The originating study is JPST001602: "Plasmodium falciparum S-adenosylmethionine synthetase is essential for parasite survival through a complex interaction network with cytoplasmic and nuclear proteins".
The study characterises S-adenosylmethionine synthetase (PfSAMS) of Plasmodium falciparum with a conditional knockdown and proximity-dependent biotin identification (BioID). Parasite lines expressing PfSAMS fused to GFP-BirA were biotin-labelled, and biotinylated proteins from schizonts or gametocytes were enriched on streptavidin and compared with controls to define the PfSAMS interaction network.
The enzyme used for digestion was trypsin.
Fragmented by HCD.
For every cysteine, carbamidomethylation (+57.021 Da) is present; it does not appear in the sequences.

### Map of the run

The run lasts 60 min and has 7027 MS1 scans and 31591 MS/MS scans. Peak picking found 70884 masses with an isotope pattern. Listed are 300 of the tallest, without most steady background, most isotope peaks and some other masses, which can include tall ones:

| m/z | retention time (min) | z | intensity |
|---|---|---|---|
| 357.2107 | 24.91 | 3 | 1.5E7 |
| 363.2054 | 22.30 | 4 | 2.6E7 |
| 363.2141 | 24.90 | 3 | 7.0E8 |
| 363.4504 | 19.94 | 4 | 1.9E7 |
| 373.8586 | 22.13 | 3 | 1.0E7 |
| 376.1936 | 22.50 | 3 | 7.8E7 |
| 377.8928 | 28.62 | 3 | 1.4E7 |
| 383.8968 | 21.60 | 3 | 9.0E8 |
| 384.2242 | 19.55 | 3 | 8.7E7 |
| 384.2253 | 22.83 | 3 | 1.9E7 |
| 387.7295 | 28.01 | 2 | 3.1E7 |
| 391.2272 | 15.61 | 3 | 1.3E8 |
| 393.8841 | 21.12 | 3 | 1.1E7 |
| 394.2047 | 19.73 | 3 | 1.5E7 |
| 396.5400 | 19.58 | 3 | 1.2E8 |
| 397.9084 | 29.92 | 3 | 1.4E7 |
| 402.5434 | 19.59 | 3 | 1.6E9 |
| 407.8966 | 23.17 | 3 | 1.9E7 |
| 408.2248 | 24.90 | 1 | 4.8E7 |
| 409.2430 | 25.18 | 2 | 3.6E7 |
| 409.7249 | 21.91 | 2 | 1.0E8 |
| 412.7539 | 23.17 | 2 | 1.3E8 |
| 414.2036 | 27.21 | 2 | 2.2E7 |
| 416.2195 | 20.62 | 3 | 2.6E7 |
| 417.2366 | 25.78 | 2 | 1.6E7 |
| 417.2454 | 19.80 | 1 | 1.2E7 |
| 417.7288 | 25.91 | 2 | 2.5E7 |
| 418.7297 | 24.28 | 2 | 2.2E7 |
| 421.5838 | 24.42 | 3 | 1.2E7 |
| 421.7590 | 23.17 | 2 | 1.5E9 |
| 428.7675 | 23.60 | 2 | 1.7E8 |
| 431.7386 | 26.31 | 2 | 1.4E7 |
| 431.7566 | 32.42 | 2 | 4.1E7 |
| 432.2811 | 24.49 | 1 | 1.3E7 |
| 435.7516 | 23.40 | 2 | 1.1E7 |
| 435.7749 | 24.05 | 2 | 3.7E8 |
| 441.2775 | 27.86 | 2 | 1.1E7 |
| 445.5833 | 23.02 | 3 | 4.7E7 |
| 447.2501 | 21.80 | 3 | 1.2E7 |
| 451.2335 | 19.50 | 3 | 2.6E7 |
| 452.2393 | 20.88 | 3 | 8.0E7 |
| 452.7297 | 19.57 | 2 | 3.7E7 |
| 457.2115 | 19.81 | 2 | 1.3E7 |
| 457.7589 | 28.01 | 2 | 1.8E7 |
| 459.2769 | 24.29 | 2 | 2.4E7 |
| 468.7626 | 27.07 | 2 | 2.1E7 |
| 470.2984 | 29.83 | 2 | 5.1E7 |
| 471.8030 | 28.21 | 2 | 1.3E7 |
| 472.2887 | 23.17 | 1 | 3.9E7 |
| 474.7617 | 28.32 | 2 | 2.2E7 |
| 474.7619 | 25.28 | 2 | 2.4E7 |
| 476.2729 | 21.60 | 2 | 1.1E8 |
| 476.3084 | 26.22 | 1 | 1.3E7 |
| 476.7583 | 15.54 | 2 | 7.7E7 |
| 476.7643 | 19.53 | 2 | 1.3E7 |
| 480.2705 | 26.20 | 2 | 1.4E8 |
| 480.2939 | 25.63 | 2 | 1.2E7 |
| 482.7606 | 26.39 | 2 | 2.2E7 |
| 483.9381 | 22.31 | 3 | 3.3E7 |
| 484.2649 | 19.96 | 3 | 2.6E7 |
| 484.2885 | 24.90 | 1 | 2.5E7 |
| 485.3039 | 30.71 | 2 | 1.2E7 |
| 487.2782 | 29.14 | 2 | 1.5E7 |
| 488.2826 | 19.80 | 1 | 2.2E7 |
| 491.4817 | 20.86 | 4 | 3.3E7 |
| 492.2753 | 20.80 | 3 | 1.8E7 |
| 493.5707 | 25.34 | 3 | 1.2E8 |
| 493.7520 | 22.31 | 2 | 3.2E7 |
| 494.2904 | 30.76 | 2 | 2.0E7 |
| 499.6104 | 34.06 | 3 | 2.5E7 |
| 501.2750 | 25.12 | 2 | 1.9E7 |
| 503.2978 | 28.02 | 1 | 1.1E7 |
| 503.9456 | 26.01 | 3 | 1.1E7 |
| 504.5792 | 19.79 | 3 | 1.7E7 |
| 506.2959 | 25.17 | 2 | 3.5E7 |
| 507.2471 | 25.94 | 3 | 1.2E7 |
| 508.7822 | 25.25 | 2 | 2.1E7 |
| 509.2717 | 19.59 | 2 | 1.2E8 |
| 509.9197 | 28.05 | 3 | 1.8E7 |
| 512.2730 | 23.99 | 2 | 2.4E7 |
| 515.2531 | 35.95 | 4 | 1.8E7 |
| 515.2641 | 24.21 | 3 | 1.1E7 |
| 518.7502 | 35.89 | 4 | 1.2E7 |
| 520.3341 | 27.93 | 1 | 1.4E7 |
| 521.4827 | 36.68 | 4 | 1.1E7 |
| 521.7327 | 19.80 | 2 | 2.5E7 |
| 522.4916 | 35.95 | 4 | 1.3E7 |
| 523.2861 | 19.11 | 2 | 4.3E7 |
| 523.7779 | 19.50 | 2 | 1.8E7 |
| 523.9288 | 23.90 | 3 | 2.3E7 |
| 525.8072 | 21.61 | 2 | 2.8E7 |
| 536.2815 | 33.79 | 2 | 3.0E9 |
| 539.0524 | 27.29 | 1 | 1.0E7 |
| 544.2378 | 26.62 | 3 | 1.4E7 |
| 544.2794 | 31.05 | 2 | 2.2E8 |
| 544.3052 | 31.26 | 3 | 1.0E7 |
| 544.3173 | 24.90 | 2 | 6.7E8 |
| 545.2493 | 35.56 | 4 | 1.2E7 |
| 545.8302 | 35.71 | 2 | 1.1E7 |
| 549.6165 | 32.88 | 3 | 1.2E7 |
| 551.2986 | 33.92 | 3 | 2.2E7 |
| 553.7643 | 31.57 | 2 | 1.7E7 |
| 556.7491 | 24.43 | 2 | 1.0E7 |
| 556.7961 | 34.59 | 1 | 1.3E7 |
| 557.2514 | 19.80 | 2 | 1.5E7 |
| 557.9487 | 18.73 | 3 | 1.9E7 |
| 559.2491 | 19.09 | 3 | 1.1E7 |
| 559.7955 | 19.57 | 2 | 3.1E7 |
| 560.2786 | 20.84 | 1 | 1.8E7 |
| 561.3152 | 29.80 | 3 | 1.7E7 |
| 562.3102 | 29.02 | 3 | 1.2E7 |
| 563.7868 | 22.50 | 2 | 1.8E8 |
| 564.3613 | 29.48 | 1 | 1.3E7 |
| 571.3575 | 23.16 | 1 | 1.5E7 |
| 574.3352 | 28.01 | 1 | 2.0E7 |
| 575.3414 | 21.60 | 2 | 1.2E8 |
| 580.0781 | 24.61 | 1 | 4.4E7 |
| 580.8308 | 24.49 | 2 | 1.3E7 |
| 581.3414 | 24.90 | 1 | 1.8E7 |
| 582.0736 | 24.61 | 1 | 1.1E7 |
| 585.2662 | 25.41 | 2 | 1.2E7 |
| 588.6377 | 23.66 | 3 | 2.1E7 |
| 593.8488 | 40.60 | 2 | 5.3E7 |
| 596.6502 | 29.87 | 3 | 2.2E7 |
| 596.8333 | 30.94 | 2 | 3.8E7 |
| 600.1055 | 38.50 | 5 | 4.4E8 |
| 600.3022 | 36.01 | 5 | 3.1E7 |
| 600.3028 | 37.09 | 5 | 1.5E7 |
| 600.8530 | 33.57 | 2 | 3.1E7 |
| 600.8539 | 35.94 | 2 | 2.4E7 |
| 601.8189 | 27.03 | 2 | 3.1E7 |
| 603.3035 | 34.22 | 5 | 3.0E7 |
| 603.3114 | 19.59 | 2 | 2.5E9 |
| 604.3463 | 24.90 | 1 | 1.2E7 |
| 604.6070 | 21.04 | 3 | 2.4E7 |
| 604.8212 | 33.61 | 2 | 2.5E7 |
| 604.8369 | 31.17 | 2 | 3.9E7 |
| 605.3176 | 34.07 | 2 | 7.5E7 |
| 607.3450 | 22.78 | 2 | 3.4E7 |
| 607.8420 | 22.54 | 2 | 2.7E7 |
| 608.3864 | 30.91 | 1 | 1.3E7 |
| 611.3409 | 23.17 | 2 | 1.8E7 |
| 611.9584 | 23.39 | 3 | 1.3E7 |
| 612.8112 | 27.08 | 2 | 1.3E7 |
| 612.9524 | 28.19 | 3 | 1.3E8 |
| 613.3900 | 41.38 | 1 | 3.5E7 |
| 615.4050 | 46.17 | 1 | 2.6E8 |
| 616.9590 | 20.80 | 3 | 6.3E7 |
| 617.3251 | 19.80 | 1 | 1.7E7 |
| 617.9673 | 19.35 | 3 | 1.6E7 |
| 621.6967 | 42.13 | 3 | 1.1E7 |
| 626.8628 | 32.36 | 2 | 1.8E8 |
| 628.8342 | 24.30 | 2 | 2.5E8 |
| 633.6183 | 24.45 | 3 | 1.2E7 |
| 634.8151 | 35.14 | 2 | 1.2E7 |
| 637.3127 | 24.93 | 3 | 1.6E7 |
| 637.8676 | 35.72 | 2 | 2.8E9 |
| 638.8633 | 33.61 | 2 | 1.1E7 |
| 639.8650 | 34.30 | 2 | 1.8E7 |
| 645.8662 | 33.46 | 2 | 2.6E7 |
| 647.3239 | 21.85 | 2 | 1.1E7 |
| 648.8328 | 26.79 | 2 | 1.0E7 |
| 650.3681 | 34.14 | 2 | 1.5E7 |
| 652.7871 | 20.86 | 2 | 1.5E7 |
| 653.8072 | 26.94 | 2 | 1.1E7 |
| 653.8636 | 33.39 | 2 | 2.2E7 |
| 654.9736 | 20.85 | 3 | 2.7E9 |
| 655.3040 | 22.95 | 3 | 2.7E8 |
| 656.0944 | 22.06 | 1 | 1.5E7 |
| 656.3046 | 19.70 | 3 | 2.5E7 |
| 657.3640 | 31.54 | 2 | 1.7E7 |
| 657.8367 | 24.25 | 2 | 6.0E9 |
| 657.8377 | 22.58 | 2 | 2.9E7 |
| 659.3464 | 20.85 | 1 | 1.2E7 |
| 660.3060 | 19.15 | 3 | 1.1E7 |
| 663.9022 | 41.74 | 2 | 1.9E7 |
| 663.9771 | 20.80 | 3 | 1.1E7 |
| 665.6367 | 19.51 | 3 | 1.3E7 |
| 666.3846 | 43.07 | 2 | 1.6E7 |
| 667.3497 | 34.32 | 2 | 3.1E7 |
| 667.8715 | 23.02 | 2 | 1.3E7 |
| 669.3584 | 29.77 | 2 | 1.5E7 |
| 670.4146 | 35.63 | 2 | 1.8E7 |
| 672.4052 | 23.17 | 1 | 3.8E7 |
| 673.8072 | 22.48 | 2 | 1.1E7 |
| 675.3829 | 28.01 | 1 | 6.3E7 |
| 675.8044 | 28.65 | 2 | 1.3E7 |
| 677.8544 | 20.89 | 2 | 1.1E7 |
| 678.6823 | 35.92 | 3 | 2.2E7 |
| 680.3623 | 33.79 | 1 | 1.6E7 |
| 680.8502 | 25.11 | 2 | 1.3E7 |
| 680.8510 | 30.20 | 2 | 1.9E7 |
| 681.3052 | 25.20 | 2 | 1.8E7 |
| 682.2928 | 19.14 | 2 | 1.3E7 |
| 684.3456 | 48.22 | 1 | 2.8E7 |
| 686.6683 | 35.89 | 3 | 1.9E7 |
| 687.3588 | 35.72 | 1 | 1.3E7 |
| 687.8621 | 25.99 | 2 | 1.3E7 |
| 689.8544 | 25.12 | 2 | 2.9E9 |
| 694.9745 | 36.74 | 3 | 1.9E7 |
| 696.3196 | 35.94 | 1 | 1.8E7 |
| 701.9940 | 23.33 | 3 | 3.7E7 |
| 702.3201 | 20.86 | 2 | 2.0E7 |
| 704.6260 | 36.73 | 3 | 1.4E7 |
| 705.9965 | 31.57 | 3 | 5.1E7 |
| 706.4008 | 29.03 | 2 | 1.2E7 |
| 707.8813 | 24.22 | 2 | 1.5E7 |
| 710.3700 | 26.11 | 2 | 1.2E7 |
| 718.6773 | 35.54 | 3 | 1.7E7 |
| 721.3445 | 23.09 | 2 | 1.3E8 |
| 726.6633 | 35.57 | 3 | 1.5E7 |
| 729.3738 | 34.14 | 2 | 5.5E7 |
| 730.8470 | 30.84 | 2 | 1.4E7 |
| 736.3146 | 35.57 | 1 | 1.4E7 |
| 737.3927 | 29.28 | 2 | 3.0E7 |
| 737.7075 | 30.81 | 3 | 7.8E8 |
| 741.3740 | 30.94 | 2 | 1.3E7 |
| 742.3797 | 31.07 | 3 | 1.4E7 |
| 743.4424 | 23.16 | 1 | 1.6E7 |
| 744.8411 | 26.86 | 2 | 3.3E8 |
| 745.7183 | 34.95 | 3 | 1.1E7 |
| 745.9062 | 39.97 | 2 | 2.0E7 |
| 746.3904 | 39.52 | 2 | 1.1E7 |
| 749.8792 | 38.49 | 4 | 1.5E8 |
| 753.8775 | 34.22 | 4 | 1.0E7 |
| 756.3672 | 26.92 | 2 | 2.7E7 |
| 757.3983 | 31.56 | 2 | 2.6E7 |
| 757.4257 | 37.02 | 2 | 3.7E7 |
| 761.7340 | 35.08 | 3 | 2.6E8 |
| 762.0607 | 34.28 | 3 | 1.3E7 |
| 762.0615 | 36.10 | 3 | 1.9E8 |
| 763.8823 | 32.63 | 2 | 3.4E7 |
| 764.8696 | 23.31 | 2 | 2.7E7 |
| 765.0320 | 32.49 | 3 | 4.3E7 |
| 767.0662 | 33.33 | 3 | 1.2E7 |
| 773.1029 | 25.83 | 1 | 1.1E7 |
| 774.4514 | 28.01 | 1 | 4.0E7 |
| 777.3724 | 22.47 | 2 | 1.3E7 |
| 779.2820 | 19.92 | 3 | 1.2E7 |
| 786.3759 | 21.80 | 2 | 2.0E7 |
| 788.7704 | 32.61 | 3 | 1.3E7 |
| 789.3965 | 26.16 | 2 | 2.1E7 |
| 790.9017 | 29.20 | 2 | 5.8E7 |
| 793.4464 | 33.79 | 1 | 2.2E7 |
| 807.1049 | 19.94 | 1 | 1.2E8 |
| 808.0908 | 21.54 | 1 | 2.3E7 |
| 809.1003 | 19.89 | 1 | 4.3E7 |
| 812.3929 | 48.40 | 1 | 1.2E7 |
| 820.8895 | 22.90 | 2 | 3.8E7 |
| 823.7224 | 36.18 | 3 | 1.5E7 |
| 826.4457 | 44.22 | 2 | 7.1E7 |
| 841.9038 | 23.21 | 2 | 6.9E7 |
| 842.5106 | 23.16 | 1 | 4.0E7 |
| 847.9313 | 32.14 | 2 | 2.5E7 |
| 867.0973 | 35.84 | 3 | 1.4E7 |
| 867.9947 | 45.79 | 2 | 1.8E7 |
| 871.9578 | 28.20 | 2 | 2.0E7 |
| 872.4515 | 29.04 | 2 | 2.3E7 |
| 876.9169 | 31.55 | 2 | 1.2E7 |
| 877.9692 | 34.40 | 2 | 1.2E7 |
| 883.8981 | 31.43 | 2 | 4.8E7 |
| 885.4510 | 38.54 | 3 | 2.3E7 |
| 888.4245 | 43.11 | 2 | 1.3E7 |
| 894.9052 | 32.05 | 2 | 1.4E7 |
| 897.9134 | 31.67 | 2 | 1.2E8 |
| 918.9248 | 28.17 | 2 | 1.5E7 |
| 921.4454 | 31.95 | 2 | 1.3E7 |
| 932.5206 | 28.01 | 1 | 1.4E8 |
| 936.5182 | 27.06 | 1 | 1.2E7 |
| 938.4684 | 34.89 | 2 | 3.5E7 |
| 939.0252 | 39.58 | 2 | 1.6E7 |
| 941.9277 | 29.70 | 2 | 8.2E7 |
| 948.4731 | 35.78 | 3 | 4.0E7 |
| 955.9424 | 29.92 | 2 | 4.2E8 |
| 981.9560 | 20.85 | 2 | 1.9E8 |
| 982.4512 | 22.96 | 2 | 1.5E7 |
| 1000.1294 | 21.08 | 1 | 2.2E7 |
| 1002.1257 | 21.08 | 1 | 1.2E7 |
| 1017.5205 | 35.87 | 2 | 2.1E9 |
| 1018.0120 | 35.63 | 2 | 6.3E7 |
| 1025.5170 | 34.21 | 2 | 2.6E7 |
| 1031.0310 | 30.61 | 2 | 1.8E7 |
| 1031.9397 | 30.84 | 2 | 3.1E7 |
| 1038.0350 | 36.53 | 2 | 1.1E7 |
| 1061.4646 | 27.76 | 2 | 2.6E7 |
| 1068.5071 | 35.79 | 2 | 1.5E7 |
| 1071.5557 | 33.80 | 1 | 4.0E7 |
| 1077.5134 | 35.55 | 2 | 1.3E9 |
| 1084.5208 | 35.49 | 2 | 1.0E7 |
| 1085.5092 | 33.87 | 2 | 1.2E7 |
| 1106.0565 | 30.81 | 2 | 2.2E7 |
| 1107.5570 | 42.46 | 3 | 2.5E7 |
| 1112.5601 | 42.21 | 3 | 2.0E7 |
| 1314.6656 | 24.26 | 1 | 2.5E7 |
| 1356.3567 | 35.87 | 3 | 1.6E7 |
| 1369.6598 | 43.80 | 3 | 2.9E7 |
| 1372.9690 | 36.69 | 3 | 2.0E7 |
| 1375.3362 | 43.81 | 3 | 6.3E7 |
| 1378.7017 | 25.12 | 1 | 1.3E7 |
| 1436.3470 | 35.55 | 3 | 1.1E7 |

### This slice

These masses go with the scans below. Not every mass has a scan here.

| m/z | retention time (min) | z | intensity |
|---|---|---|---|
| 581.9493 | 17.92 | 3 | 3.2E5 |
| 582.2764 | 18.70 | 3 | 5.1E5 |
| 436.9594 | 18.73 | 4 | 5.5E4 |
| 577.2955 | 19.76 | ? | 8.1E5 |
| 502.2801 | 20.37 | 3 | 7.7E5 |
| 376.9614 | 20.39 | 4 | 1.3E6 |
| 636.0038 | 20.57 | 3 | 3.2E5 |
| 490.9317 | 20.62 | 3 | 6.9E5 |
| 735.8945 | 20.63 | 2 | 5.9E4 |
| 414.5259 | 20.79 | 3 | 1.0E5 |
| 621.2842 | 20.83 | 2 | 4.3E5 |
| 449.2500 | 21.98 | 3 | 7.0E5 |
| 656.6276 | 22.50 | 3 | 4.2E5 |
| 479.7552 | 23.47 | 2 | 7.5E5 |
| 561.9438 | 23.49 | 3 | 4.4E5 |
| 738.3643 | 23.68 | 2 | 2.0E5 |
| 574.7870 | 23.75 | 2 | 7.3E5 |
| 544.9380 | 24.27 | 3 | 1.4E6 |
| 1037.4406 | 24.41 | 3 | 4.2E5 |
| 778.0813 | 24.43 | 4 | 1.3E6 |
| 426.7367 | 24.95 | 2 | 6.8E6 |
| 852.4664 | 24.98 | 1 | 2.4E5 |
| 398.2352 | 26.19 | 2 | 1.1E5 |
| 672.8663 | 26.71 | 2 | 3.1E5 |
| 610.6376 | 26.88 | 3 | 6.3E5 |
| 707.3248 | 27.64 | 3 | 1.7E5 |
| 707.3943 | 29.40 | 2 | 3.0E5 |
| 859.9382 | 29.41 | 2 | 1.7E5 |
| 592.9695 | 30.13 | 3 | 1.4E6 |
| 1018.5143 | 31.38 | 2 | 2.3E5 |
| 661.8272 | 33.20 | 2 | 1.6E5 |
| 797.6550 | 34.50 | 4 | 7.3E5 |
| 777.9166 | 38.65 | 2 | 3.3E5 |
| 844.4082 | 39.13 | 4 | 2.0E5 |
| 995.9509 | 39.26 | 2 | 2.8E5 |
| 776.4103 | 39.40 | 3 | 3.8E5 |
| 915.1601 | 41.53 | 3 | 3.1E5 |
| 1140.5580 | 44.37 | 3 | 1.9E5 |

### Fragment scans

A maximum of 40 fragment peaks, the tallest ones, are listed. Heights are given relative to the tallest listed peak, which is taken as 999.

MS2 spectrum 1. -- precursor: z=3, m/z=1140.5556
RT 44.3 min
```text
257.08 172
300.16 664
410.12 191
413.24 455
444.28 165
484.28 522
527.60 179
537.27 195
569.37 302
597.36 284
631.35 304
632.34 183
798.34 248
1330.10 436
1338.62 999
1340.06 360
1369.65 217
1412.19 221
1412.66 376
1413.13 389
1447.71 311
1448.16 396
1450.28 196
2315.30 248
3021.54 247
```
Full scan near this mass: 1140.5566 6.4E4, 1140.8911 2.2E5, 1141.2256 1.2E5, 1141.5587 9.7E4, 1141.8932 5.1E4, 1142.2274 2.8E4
Best hit: GLEILAFPTSQFLNQEFDNTKDICTFNEK
Conf.: fairly confident
Peak identities:
300.16  b3
413.24  b4
537.27  y4
569.37  a6
597.36  b6
798.34  y6
1330.10  y22-NH3^2
1338.62  y22^2
1369.65  y11

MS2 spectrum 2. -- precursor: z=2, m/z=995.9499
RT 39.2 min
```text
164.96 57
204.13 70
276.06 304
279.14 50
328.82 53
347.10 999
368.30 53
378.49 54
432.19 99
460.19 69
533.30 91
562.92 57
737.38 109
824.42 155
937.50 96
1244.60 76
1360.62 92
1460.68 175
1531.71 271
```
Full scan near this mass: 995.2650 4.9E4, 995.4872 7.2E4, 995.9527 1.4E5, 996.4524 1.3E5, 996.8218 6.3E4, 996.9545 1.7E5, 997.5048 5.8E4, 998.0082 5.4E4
Best hit: CDAIATDCFLSGFTDIGK
Conf.: confident
Peak identities:
204.13  y2
276.06  b2
347.10  b3
460.19  b4
533.30  y5
737.38  y7
824.42  y8
937.50  y9
1244.60  y11
1460.68  y13
1531.71  y14

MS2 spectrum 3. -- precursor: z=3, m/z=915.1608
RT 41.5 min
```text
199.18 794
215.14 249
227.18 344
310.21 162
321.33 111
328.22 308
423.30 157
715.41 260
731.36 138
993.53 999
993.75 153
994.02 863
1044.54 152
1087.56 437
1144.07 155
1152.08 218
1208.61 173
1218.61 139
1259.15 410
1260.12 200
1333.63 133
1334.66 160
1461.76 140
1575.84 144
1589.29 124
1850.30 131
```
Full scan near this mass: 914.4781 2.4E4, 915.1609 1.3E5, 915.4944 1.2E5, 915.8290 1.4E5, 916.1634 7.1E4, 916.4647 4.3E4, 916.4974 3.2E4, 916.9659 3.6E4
Best hit: IITLESTPLNSIKDCETLGEILAGR
Conf.: fairly confident
Peak identities:
199.18  a2
215.14  int(IT)
227.18  b2
310.21  b3-H2O
328.22  b3
423.30  b4-H2O
715.41  y7
731.36  y13^2
993.53  y18^2
1087.56  y20^2
1152.08  y21^2
1208.61  y22^2
1218.61  y11
1259.15  y23^2
1333.63  y12
1461.76  y13

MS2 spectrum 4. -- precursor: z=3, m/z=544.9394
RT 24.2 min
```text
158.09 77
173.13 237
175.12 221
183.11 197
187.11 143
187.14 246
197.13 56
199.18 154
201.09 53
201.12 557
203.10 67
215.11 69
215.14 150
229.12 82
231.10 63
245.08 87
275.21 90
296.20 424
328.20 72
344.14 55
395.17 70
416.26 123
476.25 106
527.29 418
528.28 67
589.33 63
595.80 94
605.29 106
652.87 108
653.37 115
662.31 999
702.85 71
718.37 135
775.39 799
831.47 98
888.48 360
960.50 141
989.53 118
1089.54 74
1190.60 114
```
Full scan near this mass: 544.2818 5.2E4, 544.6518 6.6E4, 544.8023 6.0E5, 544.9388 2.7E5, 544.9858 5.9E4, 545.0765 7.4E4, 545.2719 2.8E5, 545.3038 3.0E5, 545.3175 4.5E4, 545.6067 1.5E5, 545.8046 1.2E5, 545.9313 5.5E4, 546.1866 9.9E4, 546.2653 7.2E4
Best hit: VEDVTEELENAEKK
Conf.: confident
Peak identities:
201.12  a2
229.12  b2
275.21  y2
344.14  b3
589.33  y5
595.80  y10^2
702.85  y12^2
718.37  y6
831.47  y7
960.50  y8
1089.54  y9
1190.60  y10

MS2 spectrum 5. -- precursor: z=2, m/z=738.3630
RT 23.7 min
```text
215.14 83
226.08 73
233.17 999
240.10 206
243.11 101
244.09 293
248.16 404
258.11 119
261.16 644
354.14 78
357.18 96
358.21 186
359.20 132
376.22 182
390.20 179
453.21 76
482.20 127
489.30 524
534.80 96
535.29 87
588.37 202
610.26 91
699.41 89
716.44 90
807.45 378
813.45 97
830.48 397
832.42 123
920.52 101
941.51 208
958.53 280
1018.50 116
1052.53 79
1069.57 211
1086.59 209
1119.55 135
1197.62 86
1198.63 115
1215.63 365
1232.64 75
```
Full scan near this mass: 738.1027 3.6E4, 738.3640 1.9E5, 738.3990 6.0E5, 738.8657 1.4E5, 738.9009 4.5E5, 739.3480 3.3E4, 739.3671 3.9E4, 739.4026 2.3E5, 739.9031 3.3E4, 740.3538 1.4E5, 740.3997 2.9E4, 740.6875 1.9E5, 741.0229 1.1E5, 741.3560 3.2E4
Best hit: NELTWNTEQVNK
Conf.: fairly confident
Peak identities:
226.08  b2-H2O
244.09  b2
261.16  y2
357.18  b3
832.42  y7
1018.50  y8
1119.55  y9
1232.64  y10
Further peaks fit a co-eluting peptide: FLEQQNQVLQTK (2+, m/z 738.40): y2 248.16, y3 376.22, b3 390.20, y4 489.30, y5 588.37, y6 716.44, y7 830.48, y8 958.53, y9 1086.59, y10 1215.63

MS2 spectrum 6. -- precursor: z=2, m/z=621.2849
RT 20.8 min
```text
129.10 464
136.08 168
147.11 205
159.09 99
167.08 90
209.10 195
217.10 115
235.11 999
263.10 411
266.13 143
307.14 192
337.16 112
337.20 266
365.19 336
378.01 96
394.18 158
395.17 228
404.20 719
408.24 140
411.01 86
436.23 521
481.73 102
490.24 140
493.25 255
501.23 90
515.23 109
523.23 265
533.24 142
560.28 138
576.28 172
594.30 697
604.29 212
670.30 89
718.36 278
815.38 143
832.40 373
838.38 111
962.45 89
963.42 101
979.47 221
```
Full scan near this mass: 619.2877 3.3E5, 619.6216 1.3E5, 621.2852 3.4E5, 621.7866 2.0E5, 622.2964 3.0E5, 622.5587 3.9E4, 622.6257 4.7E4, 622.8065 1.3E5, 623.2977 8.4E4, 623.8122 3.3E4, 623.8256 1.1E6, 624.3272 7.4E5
Best hit: DFFNGKEPCK
Conf.: confident
Peak identities:
129.10  y1-H2O
147.11  y1
235.11  a2
263.10  b2
307.14  y2
404.20  y3
481.73  y8-NH3^2
490.24  y8^2
515.23  y4-H2O
533.24  y4
718.36  y6
815.38  y7-NH3
832.40  y7
838.38  b7
962.45  y8-NH3
979.47  y8

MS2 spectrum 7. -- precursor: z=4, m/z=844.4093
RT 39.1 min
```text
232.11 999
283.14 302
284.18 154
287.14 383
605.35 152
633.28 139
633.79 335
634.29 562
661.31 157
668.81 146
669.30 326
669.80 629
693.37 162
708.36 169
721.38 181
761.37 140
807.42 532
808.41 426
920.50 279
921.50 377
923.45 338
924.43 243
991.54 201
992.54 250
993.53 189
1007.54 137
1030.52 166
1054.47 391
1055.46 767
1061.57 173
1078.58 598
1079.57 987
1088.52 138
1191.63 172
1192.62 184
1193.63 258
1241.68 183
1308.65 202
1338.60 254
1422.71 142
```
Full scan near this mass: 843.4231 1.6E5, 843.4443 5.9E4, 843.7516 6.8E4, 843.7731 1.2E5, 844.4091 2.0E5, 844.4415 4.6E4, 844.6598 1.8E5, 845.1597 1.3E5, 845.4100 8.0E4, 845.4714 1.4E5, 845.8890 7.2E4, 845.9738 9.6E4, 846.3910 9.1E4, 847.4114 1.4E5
Best hit: CVDCDNEPVLLHTEATVIDWYDNKNILK
Conf.: tentative
Peak identities:
232.11  a2
1007.54  y8
1030.52  y17^2
1193.63  y9
1241.68  y21^2
1308.65  y10

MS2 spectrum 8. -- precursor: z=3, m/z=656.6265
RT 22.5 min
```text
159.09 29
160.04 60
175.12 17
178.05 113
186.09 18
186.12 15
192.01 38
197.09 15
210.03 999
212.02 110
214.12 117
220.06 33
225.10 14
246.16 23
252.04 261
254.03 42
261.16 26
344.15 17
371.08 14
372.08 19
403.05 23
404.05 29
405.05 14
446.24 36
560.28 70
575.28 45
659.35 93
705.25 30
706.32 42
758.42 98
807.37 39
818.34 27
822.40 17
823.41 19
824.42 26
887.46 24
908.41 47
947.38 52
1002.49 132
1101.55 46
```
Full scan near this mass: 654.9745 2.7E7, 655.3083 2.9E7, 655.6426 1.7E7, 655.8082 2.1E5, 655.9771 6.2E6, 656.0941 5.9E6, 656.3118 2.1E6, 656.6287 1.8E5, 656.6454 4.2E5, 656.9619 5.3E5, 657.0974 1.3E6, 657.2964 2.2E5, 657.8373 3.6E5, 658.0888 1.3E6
Best hit: ADCKDDIEITTMEGQNK
Conf.: fairly confident
Peak identities:
261.16  y2
446.24  y4
575.28  y5
705.25  b6
706.32  y6
807.37  y7
818.34  b7
908.41  y8
947.38  b8

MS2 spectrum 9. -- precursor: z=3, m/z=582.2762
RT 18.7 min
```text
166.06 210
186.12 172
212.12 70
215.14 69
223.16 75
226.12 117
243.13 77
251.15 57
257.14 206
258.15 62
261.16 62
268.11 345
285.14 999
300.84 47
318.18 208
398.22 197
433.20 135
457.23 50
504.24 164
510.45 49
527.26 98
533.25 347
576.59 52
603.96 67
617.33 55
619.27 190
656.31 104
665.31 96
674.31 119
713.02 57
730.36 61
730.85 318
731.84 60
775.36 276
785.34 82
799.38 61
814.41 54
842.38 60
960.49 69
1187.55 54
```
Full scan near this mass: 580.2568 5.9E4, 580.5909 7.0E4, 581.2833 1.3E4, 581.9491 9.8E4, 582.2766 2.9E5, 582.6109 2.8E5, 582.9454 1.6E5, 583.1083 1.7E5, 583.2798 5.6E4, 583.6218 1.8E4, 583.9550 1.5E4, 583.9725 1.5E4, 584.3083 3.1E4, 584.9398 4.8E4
Best hit: FHIEEEGKGVDAN(+0.98)GNK
Conf.: confident
Peak identities:
186.12  int(GK)
215.14  int(IE-CO)
223.16  int(HI-CO)
243.13  int(IE)
251.15  int(HI)
257.14  a2
261.16  y2
285.14  b2
318.18  y3
398.22  b3
433.20  y4
504.24  y5
527.26  b4
533.25  y15^3
576.59  precursor-NH3^3
619.27  y6
656.31  b5
665.31  y13-H2O^2
674.31  y13^2
730.85  y14^2
775.36  y8
785.34  b6
799.38  y15^2
842.38  b7
960.49  y10

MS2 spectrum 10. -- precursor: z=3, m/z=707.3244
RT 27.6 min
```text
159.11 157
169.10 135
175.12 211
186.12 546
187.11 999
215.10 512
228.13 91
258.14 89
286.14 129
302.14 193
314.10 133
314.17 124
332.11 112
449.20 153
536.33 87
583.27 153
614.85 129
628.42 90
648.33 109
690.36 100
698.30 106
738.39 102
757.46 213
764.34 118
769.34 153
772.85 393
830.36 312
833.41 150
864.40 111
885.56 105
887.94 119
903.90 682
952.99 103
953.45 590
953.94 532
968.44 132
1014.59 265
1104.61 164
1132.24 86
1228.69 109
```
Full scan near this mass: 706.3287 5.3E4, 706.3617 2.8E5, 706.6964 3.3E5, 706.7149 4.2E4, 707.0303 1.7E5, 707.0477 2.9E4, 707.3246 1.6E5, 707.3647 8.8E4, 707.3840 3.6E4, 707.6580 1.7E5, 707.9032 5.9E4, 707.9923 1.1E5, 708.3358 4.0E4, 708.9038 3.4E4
Best hit: DVVFDERYQQAADTCFR
Conf.: confident
Peak identities:
175.12  y1
187.11  a2
215.10  b2
314.17  b3
583.27  y4
698.30  y5
764.34  y12-NH3^2
769.34  y6
772.85  y12^2
830.36  y13^2
903.90  y14^2
953.45  y15^2
968.44  y8
Further peaks fit a co-eluting peptide: SVDVEKELILNR (2+, m/z 707.90): b3 302.14, y5 628.42, y6 757.46, y7 885.56, y10 1228.69

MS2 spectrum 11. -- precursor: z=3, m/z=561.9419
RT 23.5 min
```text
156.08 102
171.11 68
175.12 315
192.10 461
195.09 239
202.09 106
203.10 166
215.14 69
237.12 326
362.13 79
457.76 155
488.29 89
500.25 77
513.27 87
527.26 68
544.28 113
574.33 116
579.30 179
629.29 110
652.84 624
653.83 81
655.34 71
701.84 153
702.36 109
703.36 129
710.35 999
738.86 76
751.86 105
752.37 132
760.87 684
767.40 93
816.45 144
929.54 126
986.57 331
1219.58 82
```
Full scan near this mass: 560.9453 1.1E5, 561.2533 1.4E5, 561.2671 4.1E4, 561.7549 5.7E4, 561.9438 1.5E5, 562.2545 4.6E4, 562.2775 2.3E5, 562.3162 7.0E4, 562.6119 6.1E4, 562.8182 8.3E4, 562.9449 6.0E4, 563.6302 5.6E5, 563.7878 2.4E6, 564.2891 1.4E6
Best hit: YTDFNEVREQINR
Conf.: confident
Peak identities:
175.12  y1
237.12  a2
362.13  b3-H2O
457.76  y7^2
579.30  y9^2
652.84  y10^2
701.84  y11-NH3^2
710.35  y11^2
751.86  y12-H2O^2
752.37  y12-NH3^2
760.87  y12^2

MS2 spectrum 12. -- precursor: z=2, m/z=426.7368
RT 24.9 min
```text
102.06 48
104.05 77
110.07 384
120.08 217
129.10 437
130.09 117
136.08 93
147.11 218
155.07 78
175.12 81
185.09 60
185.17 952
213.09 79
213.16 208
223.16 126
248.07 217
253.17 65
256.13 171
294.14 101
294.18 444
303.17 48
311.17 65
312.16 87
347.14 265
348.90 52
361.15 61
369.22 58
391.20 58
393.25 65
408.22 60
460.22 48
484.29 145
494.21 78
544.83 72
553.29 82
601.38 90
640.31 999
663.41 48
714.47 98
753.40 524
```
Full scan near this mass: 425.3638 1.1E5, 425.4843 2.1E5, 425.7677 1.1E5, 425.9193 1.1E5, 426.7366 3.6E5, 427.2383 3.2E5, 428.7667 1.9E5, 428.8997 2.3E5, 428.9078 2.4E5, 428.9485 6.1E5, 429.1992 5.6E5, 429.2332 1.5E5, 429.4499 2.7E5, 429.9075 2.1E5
Best hit: VLSCVFK
Conf.: confident
Peak identities:
120.08  imm. F
129.10  y1-H2O
130.09  y1-NH3
147.11  y1
185.17  a2
213.16  b2
248.07  int(SC)
294.18  y2
347.14  int(SCV)
361.15  int(LSC)
393.25  y3
460.22  b4
494.21  int(SCVF)
553.29  y4
640.31  y5
753.40  y6

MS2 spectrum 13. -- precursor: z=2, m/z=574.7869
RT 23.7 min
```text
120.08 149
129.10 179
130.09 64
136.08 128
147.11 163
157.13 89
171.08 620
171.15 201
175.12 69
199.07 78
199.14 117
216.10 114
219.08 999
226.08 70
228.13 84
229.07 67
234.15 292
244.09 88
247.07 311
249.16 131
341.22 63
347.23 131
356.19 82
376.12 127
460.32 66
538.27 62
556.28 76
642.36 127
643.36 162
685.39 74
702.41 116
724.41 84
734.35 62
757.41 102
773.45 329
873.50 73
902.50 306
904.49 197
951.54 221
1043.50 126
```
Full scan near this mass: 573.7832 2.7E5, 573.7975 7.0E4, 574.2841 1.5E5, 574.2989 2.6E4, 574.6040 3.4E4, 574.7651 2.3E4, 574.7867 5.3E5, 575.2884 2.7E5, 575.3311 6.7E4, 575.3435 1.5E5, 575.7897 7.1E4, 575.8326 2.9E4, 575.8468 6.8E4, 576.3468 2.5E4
Best hit: DMEAQNLISK
Conf.: confident
Peak identities:
129.10  y1-H2O
130.09  y1-NH3
147.11  y1
219.08  a2
228.13  int(NL)
229.07  b2-H2O
234.15  y2
247.07  b2
341.22  int(NLI)
347.23  y3
356.19  int(QNL)
376.12  b3
460.32  y4
685.39  y6-NH3
702.41  y6
773.45  y7
902.50  y8

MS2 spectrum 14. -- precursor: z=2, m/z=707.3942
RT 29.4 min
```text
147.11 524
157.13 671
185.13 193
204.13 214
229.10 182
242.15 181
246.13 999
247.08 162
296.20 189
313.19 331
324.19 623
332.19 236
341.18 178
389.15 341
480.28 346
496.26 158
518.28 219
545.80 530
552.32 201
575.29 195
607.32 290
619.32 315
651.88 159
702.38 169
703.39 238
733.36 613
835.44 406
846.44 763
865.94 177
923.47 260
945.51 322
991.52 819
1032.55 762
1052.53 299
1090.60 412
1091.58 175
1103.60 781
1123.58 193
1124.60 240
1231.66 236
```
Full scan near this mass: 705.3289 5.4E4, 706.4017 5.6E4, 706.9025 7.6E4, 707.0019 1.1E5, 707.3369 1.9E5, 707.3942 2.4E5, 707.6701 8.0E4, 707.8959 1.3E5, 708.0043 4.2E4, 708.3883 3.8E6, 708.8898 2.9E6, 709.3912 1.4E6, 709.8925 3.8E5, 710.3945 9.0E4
Best hit: (-17.03)-QIVVGVNKMDTVK
Conf.: confident
Peak identities:
147.11  y1
296.20  a3
324.19  b3
480.28  b5
496.26  y9^2
545.80  y10^2
575.29  y5-H2O
651.88  y12^2
703.39  y6-H2O
835.44  y7
991.52  y9
1090.60  y10
Further peaks fit a co-eluting peptide: ALQASVLNTWQGK (2+, m/z 708.39): b2 185.13, y2 204.13, b3 313.19, y4 518.28, y5 619.32, y6 733.36, y9 1032.55

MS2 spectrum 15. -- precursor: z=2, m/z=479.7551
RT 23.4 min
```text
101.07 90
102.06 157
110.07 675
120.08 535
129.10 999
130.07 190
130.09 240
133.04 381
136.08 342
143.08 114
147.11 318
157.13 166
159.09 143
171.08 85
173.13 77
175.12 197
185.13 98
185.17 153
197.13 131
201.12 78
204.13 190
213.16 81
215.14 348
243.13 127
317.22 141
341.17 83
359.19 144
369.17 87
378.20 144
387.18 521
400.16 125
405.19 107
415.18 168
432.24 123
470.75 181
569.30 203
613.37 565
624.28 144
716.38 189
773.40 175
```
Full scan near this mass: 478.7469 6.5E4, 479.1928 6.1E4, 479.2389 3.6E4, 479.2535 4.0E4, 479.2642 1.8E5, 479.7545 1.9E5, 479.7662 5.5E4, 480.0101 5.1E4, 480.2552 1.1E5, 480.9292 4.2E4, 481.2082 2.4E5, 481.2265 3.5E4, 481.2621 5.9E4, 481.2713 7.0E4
Best hit: ELFHDLGK
Conf.: confident
Peak identities:
102.06  a1
110.07  imm. H
120.08  imm. F
129.10  y1-H2O
130.09  y1-NH3
147.11  y1
204.13  y2
215.14  a2
243.13  b2
317.22  y3
400.16  int(FHD)
432.24  y4
470.75  precursor-H2O^2
569.30  y5
624.28  b5-H2O
716.38  y6

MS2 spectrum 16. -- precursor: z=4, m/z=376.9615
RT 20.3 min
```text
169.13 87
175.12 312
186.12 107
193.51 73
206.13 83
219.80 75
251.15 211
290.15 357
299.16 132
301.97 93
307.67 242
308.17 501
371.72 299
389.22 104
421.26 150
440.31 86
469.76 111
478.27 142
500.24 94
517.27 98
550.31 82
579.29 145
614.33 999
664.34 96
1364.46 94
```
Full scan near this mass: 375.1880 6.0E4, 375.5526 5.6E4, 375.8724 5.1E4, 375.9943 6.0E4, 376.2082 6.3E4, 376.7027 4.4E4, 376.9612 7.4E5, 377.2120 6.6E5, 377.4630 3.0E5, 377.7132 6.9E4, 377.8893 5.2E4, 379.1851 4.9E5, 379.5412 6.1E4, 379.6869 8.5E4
Best hit: GIHIENVKPQVDR
Conf.: confident
Peak identities:
175.12  y1
251.15  int(IH)
290.15  y2
299.16  y5-NH3^2
307.67  y5^2
308.17  b3
371.72  y6^2
389.22  y3
421.26  b4
469.76  y8-NH3^2
478.27  y8^2
500.24  y4-NH3
517.27  y4
550.31  b5
614.33  y5
664.34  b6

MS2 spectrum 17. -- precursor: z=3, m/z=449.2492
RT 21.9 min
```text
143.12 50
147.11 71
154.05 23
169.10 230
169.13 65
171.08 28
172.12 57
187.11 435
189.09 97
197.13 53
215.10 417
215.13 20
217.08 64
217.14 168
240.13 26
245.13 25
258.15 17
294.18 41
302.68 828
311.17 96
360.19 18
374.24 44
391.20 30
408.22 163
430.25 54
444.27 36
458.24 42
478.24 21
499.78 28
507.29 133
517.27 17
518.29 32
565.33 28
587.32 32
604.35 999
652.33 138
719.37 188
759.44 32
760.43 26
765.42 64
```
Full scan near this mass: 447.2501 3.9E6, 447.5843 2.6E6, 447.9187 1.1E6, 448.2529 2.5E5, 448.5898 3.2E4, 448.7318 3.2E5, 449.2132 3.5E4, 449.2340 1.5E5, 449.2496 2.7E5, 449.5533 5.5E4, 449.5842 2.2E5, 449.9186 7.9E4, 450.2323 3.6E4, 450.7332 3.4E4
Best hit: SELEKLQGSLNK
Conf.: fairly confident
Peak identities:
147.11  y1
189.09  a2
217.08  b2
374.24  y3
444.27  y8^2
478.24  b9-NH3^2
499.78  y9-H2O^2
565.33  y10^2
759.44  y7

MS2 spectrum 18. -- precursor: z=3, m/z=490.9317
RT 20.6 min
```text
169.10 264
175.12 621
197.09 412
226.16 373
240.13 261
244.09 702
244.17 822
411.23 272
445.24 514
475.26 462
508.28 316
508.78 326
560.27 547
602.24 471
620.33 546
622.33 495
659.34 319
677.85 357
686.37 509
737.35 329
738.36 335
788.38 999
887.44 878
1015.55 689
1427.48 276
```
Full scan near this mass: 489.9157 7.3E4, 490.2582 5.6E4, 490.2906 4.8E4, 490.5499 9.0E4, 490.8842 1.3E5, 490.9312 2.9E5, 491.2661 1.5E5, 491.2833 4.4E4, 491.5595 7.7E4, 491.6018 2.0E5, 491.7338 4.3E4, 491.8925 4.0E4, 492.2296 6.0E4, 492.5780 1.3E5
Best hit: VNEIKVEVDSNPK
Conf.: confident
Peak identities:
197.09  b2-NH3
226.16  y2-H2O
244.09  int(NE)
244.17  y2
445.24  y4
508.28  y9^2
508.78  y9^2+i
560.27  y5
620.33  y11-H2O^2
659.34  y6
677.85  y12-NH3^2
686.37  y12^2
788.38  y7
887.44  y8
1015.55  y9

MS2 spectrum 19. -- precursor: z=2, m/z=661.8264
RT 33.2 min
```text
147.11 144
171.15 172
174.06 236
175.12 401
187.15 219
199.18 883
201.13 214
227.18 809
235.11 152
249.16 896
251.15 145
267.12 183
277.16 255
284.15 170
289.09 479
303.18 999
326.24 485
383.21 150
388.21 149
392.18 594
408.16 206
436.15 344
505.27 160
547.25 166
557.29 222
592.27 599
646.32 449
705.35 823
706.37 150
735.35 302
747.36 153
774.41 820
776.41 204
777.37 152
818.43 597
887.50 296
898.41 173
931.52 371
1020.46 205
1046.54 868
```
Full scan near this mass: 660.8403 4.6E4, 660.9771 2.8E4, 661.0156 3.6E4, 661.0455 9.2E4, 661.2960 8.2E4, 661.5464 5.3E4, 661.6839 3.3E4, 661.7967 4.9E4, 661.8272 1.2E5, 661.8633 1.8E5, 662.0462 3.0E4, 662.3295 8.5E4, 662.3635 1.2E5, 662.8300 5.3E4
Best hit: (+42.01)-MDFIKVEDQR
Conf.: confident
Peak identities:
174.06  b1
175.12  y1
289.09  b2
303.18  y2
408.16  a3
436.15  b3
547.25  y4
646.32  y5
774.41  y6
776.41  b6
887.50  y7
1020.46  b8
Further peaks fit a co-eluting peptide: YLDLLINESSR (2+, m/z 661.85): b2 277.16, b3 392.18, b4 505.27, y5 592.27, y6 705.35, y8 931.52, y9 1046.54

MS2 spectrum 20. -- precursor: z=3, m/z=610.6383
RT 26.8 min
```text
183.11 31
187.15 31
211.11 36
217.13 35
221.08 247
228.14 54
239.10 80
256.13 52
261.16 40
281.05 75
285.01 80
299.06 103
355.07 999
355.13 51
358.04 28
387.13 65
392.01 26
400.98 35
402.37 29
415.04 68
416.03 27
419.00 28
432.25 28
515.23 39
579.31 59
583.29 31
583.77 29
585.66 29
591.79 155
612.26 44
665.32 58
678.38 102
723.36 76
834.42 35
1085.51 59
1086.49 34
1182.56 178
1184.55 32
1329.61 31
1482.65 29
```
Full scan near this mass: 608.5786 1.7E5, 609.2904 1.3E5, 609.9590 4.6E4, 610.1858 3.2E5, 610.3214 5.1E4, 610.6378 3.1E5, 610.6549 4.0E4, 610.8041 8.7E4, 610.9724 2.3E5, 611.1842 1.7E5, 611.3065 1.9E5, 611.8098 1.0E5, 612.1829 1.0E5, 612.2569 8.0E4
Best hit: INSSVFPSFQGGPHNNK
Conf.: fairly confident
Peak identities:
211.11  b2-NH3
228.14  b2
261.16  y2
591.79  y11^2
665.32  y12^2
723.36  y7
1085.51  y10
1182.56  y11
1329.61  y12

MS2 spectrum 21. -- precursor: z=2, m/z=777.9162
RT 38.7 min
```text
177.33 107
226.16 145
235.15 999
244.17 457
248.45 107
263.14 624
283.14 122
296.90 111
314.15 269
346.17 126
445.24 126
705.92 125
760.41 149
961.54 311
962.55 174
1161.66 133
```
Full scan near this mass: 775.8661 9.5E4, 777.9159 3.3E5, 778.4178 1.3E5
Best hit: YVMSIIYDVNIPK
Conf.: fairly confident
Peak identities:
226.16  y2-H2O
235.15  a2
244.17  y2
263.14  b2
445.24  int(MSII)
961.54  y8
1161.66  y10

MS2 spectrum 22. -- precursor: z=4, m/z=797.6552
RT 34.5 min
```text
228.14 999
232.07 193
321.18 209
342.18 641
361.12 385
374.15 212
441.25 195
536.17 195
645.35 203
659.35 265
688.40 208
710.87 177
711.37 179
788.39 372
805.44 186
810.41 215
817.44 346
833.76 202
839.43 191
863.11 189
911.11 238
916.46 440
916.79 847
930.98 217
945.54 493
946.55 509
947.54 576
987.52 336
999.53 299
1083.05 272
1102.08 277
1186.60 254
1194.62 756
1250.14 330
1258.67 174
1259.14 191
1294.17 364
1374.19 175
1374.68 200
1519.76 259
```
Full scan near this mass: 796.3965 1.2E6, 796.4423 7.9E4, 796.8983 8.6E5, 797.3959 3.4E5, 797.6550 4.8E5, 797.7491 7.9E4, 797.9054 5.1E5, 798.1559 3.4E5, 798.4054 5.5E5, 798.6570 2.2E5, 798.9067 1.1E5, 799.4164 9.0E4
Best hit: VQNVCAQGEDILNKVLQEESQNKEISSK
Conf.: fairly confident
Peak identities:
228.14  b2
232.07  int(CA)
321.18  y3
342.18  b3
374.15  int(NVC)
441.25  b4
805.44  y7
839.43  y22^3
863.11  y23^3
916.46  y24^3
916.79  y24^3+i
930.98  y16^2
987.52  y17^2
1194.62  y21^2
1250.14  y22-NH3^2
1258.67  y22^2
1294.17  y23^2
1374.19  y24^2
1519.76  y13

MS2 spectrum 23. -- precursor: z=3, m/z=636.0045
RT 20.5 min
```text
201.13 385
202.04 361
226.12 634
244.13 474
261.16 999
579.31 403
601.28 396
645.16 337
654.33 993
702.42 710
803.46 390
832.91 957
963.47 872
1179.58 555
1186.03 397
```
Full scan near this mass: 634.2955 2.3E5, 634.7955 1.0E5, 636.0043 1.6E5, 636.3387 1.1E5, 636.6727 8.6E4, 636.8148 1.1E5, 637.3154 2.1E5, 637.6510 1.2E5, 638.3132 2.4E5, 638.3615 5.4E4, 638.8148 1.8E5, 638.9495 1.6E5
Best hit: IKDIEKDTCTSIQINK
Conf.: fairly confident
Peak identities:
244.13  y2-NH3
261.16  y2
654.33  y11^2
702.42  y6
803.46  y7
832.91  y14^2
1179.58  y10

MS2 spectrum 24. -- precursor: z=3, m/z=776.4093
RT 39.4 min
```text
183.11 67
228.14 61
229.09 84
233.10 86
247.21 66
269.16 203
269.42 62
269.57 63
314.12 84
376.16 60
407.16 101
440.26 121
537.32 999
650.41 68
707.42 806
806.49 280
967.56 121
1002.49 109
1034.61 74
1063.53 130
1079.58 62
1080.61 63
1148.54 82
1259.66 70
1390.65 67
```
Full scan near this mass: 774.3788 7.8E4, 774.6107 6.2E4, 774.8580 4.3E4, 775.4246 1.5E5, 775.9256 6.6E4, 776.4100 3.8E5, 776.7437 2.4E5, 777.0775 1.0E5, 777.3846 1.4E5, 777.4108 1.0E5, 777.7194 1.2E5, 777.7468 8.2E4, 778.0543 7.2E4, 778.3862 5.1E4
Best hit: EMASDNKLLGSFDLVGIPPAPR
Conf.: fairly confident
Peak identities:
233.10  a2
269.16  y5^2
314.12  b3-H2O
407.16  int(GSFD)
440.26  y4
537.32  y5
650.41  y6
707.42  y7
806.49  y8
1002.49  b9
1034.61  y10
1390.65  b13-H2O

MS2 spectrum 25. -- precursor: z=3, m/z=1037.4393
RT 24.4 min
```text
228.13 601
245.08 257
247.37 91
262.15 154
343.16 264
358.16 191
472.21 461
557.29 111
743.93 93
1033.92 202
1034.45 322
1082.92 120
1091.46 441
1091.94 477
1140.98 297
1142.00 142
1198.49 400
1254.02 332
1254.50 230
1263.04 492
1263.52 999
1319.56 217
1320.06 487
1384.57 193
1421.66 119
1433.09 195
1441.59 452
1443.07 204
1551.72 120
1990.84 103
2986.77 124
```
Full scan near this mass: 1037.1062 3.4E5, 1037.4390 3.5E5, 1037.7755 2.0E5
Best hit: NLDEIEDVDEEEEEEEEKEEEKESR isolated at M+1
Conf.: fairly confident
Peak identities:
228.13  b2
245.08  int(DE)
262.15  y2
343.16  b3
358.16  int(LDE)
472.21  b4
1033.92  y16^2
1082.92  y17-NH3^2
1091.46  y17^2
1140.98  y18^2
1198.49  y19^2
1254.02  y20-H2O^2
1254.50  y20-NH3^2
1319.56  y21^2
1320.06  y21^2+i
1421.66  y11
1433.09  y23-NH3^2
1441.59  y23^2

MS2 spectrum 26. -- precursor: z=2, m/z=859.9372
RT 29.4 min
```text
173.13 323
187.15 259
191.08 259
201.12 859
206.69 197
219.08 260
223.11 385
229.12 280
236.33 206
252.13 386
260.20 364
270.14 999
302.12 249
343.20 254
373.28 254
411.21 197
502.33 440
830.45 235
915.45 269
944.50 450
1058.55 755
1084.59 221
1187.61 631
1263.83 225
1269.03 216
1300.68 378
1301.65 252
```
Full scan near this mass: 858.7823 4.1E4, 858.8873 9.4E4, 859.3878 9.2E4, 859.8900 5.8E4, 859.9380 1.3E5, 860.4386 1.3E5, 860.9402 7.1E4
Best hit: VTSMLENNDNVEIIK
Conf.: confident
Peak identities:
173.13  a2
191.08  int(SM-CO)
201.12  b2
219.08  int(SM)
229.12  int(VE)
260.20  y2
270.14  b3-H2O
373.28  y3
502.33  y4
830.45  y7
944.50  y8
1058.55  y9
1187.61  y10
1300.68  y11

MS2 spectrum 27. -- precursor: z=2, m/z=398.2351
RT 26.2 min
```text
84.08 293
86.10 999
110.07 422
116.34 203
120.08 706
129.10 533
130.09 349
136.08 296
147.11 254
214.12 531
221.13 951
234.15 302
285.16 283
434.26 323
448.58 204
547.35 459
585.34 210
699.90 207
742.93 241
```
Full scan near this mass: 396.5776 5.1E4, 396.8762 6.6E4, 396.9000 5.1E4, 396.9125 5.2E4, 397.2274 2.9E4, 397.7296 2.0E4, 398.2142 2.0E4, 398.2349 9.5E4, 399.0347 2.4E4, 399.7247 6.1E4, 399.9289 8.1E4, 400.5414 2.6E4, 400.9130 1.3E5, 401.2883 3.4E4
Best hit: TFLSISK
Conf.: fairly confident
Peak identities:
84.08  imm. K-NH3
86.10  imm. L/I
120.08  imm. F
129.10  y1-H2O
130.09  y1-NH3
147.11  y1
221.13  a2
234.15  y2
434.26  y4
547.35  y5

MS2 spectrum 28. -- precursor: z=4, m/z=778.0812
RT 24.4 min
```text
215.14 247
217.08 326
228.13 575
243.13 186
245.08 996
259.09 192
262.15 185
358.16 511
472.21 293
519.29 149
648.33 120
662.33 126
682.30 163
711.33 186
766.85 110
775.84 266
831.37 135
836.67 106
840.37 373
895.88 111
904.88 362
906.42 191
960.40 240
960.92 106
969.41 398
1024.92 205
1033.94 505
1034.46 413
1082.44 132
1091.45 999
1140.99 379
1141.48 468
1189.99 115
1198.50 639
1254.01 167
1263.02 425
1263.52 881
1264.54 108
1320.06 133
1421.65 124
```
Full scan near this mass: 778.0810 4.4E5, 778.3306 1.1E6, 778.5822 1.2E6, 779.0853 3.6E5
Best hit: NLDEIEDVDEEEEEEEEKEEEKESR
Conf.: confident
Peak identities:
215.14  int(EI-CO)
217.08  int(ES)
228.13  b2
243.13  int(EI)
245.08  int(DE)
259.09  int(EE)
262.15  y2
358.16  int(LDE)
472.21  b4
519.29  y4
648.33  y5
711.33  y11^2
766.85  y12-H2O^2
775.84  y12^2
831.37  y13-H2O^2
840.37  y13^2
895.88  y14-H2O^2
904.88  y14^2
906.42  y7
960.40  y15-H2O^2
969.41  y15^2
1024.92  y16-H2O^2
1033.94  y16^2
1082.44  y17-H2O^2
1091.45  y17^2
1140.99  y18^2
1189.99  y19-NH3^2
1198.50  y19^2
1254.01  y20-H2O^2
1263.02  y20^2
1263.52  y20^2+i
1421.65  y11

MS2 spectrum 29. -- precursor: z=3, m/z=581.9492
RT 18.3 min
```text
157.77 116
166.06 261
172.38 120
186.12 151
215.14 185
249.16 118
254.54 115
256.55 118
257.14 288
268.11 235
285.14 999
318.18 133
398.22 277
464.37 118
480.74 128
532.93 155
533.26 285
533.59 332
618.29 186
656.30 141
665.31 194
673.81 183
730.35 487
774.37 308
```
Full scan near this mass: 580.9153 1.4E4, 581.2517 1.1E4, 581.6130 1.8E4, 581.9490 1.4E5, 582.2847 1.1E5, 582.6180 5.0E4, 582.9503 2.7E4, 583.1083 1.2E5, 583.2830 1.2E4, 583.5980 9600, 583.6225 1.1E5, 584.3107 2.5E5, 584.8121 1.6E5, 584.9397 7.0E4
Against scan 9, this peptide measures about 0.98 Da lighter. Recurring here: that scan's b2, b3, b5 and y3. Moved by the same mass, divided by the ion's charge: scan 9's y6 to 618.29, y8 to 774.37, y13^2 to 673.81, y14^2 to 730.35, y15^3 to 532.93.
Best hit: FHIEEEGKGVDANGNK
Conf.: fairly confident
Peak identities:
186.12  int(GK)
257.14  a2
285.14  b2
318.18  y3
398.22  b3
532.93  y15^3
533.26  y15^3+i
533.59  y15^3+2i
618.29  y6
656.30  b5
665.31  y13-NH3^2
673.81  y13^2
730.35  y14^2
774.37  y8

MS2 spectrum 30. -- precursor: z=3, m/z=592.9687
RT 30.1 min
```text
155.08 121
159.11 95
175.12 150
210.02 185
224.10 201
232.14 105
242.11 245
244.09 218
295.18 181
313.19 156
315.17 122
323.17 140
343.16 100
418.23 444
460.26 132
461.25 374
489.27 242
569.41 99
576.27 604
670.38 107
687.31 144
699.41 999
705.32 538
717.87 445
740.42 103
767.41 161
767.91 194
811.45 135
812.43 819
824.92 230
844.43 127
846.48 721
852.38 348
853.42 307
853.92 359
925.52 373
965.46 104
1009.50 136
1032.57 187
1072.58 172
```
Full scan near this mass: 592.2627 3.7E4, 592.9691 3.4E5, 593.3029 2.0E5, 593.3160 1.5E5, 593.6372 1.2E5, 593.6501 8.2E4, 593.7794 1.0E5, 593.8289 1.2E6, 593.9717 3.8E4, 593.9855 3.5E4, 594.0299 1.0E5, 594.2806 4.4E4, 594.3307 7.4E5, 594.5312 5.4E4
Best hit: AGDVVRVDIFEDTQGR
Conf.: confident
Peak identities:
175.12  y1
232.14  y2
244.09  b3
315.17  a4
343.16  b4
461.25  y4
576.27  y5
687.31  y6-H2O
705.32  y6
717.87  y12^2
767.41  y13^2
812.43  b8
824.92  y14^2
844.43  y15-H2O^2
852.38  y7
853.42  y15^2
853.92  y15^2+i
925.52  b9
965.46  y8
1072.58  b10
Further peaks fit a co-eluting peptide: GPSVFPLAPSSK (2+, m/z 593.83): b2 155.08, b3 242.11, y4 418.23, y5 489.27, y7 699.41, y8 846.48, y10 1032.57

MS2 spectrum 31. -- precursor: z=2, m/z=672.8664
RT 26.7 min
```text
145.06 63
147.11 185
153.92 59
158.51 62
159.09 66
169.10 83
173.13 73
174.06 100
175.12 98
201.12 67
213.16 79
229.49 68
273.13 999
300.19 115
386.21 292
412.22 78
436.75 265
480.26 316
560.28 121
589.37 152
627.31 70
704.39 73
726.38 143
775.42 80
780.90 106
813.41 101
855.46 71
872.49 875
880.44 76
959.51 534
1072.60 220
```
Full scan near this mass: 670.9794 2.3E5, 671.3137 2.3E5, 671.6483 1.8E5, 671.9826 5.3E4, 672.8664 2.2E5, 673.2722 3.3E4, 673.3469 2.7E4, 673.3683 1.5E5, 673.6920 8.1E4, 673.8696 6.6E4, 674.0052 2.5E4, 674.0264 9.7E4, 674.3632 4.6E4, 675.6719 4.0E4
Best hit: (+42.01)-MVLSPADKTNVK
Conf.: confident
Peak identities:
147.11  y1
169.10  int(PA)
173.13  int(LS-CO)
174.06  b1
201.12  int(LS)
213.16  int(VL)
273.13  b2
300.19  int(VLS)
386.21  b3
412.22  int(PADK)
436.75  y8^2
480.26  y9^2
589.37  y5
627.31  int(PADKTN)
704.39  y6
855.46  y8-NH3
872.49  y8
959.51  y9
1072.60  y10

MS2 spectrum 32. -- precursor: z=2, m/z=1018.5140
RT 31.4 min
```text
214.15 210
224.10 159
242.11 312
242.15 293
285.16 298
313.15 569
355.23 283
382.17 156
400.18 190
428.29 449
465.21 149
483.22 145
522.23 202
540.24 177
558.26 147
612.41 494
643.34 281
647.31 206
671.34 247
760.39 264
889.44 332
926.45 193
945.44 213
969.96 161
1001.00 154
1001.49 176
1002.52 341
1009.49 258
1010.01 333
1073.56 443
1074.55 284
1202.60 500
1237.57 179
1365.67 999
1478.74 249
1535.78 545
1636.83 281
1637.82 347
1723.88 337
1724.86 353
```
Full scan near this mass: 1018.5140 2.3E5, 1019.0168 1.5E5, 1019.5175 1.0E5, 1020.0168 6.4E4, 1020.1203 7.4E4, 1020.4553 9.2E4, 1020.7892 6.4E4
Best hit: PSGASTGIYEALELRDNDK
Conf.: fairly confident
Peak identities:
224.10  b3-H2O
242.11  b3
285.16  a4
313.15  b4
382.17  b5-H2O
400.18  b5
483.22  b6-H2O
540.24  b7-H2O
558.26  b7
643.34  a8
647.31  y5
671.34  b8
760.39  y6
889.44  y7
926.45  y17^2
945.44  b18^2
969.96  y18^2
1002.52  y8
1009.49  precursor-H2O^2
1073.56  y9
1202.60  y10
1365.67  y11
1478.74  y12
1535.78  y13
1636.83  y14

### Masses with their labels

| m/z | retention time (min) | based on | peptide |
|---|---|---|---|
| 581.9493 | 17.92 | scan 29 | FHIEEEGKGVDANGNK |
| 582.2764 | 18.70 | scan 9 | FHIEEEGKGVDAN(+0.98)GNK |
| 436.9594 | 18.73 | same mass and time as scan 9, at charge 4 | FHIEEEGKGVDAN(+0.98)GNK |
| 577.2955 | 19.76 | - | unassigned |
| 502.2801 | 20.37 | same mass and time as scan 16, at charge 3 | GIHIENVKPQVDR |
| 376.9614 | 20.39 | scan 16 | GIHIENVKPQVDR |
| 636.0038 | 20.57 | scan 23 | IKDIEKDTCTSIQINK |
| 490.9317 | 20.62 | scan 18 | VNEIKVEVDSNPK |
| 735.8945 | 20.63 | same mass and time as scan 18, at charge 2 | VNEIKVEVDSNPK |
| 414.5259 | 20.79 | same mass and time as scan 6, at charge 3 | DFFNGKEPCK |
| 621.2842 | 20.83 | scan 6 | DFFNGKEPCK |
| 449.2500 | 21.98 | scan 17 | SELEKLQGSLNK |
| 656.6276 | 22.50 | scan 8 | ADCKDDIEITTMEGQNK |
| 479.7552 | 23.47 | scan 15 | ELFHDLGK |
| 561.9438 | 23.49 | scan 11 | YTDFNEVREQINR |
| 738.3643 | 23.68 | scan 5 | NELTWNTEQVNK |
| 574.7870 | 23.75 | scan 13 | DMEAQNLISK |
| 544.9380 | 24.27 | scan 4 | VEDVTEELENAEKK |
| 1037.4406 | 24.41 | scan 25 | NLDEIEDVDEEEEEEEEKEEEKESR isolated at M+1 |
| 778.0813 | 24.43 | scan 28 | NLDEIEDVDEEEEEEEEKEEEKESR |
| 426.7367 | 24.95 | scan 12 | VLSCVFK |
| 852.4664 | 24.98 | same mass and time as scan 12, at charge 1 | VLSCVFK |
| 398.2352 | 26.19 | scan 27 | TFLSISK |
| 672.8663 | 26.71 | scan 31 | (+42.01)-MVLSPADKTNVK |
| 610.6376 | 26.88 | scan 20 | INSSVFPSFQGGPHNNK |
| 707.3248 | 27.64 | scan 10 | DVVFDERYQQAADTCFR |
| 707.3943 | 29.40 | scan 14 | (-17.03)-QIVVGVNKMDTVK |
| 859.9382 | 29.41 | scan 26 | VTSMLENNDNVEIIK |
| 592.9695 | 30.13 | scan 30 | AGDVVRVDIFEDTQGR |
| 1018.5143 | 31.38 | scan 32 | PSGASTGIYEALELRDNDK |
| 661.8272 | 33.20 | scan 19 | (+42.01)-MDFIKVEDQR |
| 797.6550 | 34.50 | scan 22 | VQNVCAQGEDILNKVLQEESQNKEISSK |
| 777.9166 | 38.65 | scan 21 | YVMSIIYDVNIPK |
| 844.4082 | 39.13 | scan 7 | CVDCDNEPVLLHTEATVIDWYDNKNILK (uncertain) |
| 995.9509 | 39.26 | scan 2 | CDAIATDCFLSGFTDIGK |
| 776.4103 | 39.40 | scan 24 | EMASDNKLLGSFDLVGIPPAPR |
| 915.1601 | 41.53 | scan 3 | IITLESTPLNSIKDCETLGEILAGR |
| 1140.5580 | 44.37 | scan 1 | GLEILAFPTSQFLNQEFDNTKDICTFNEK |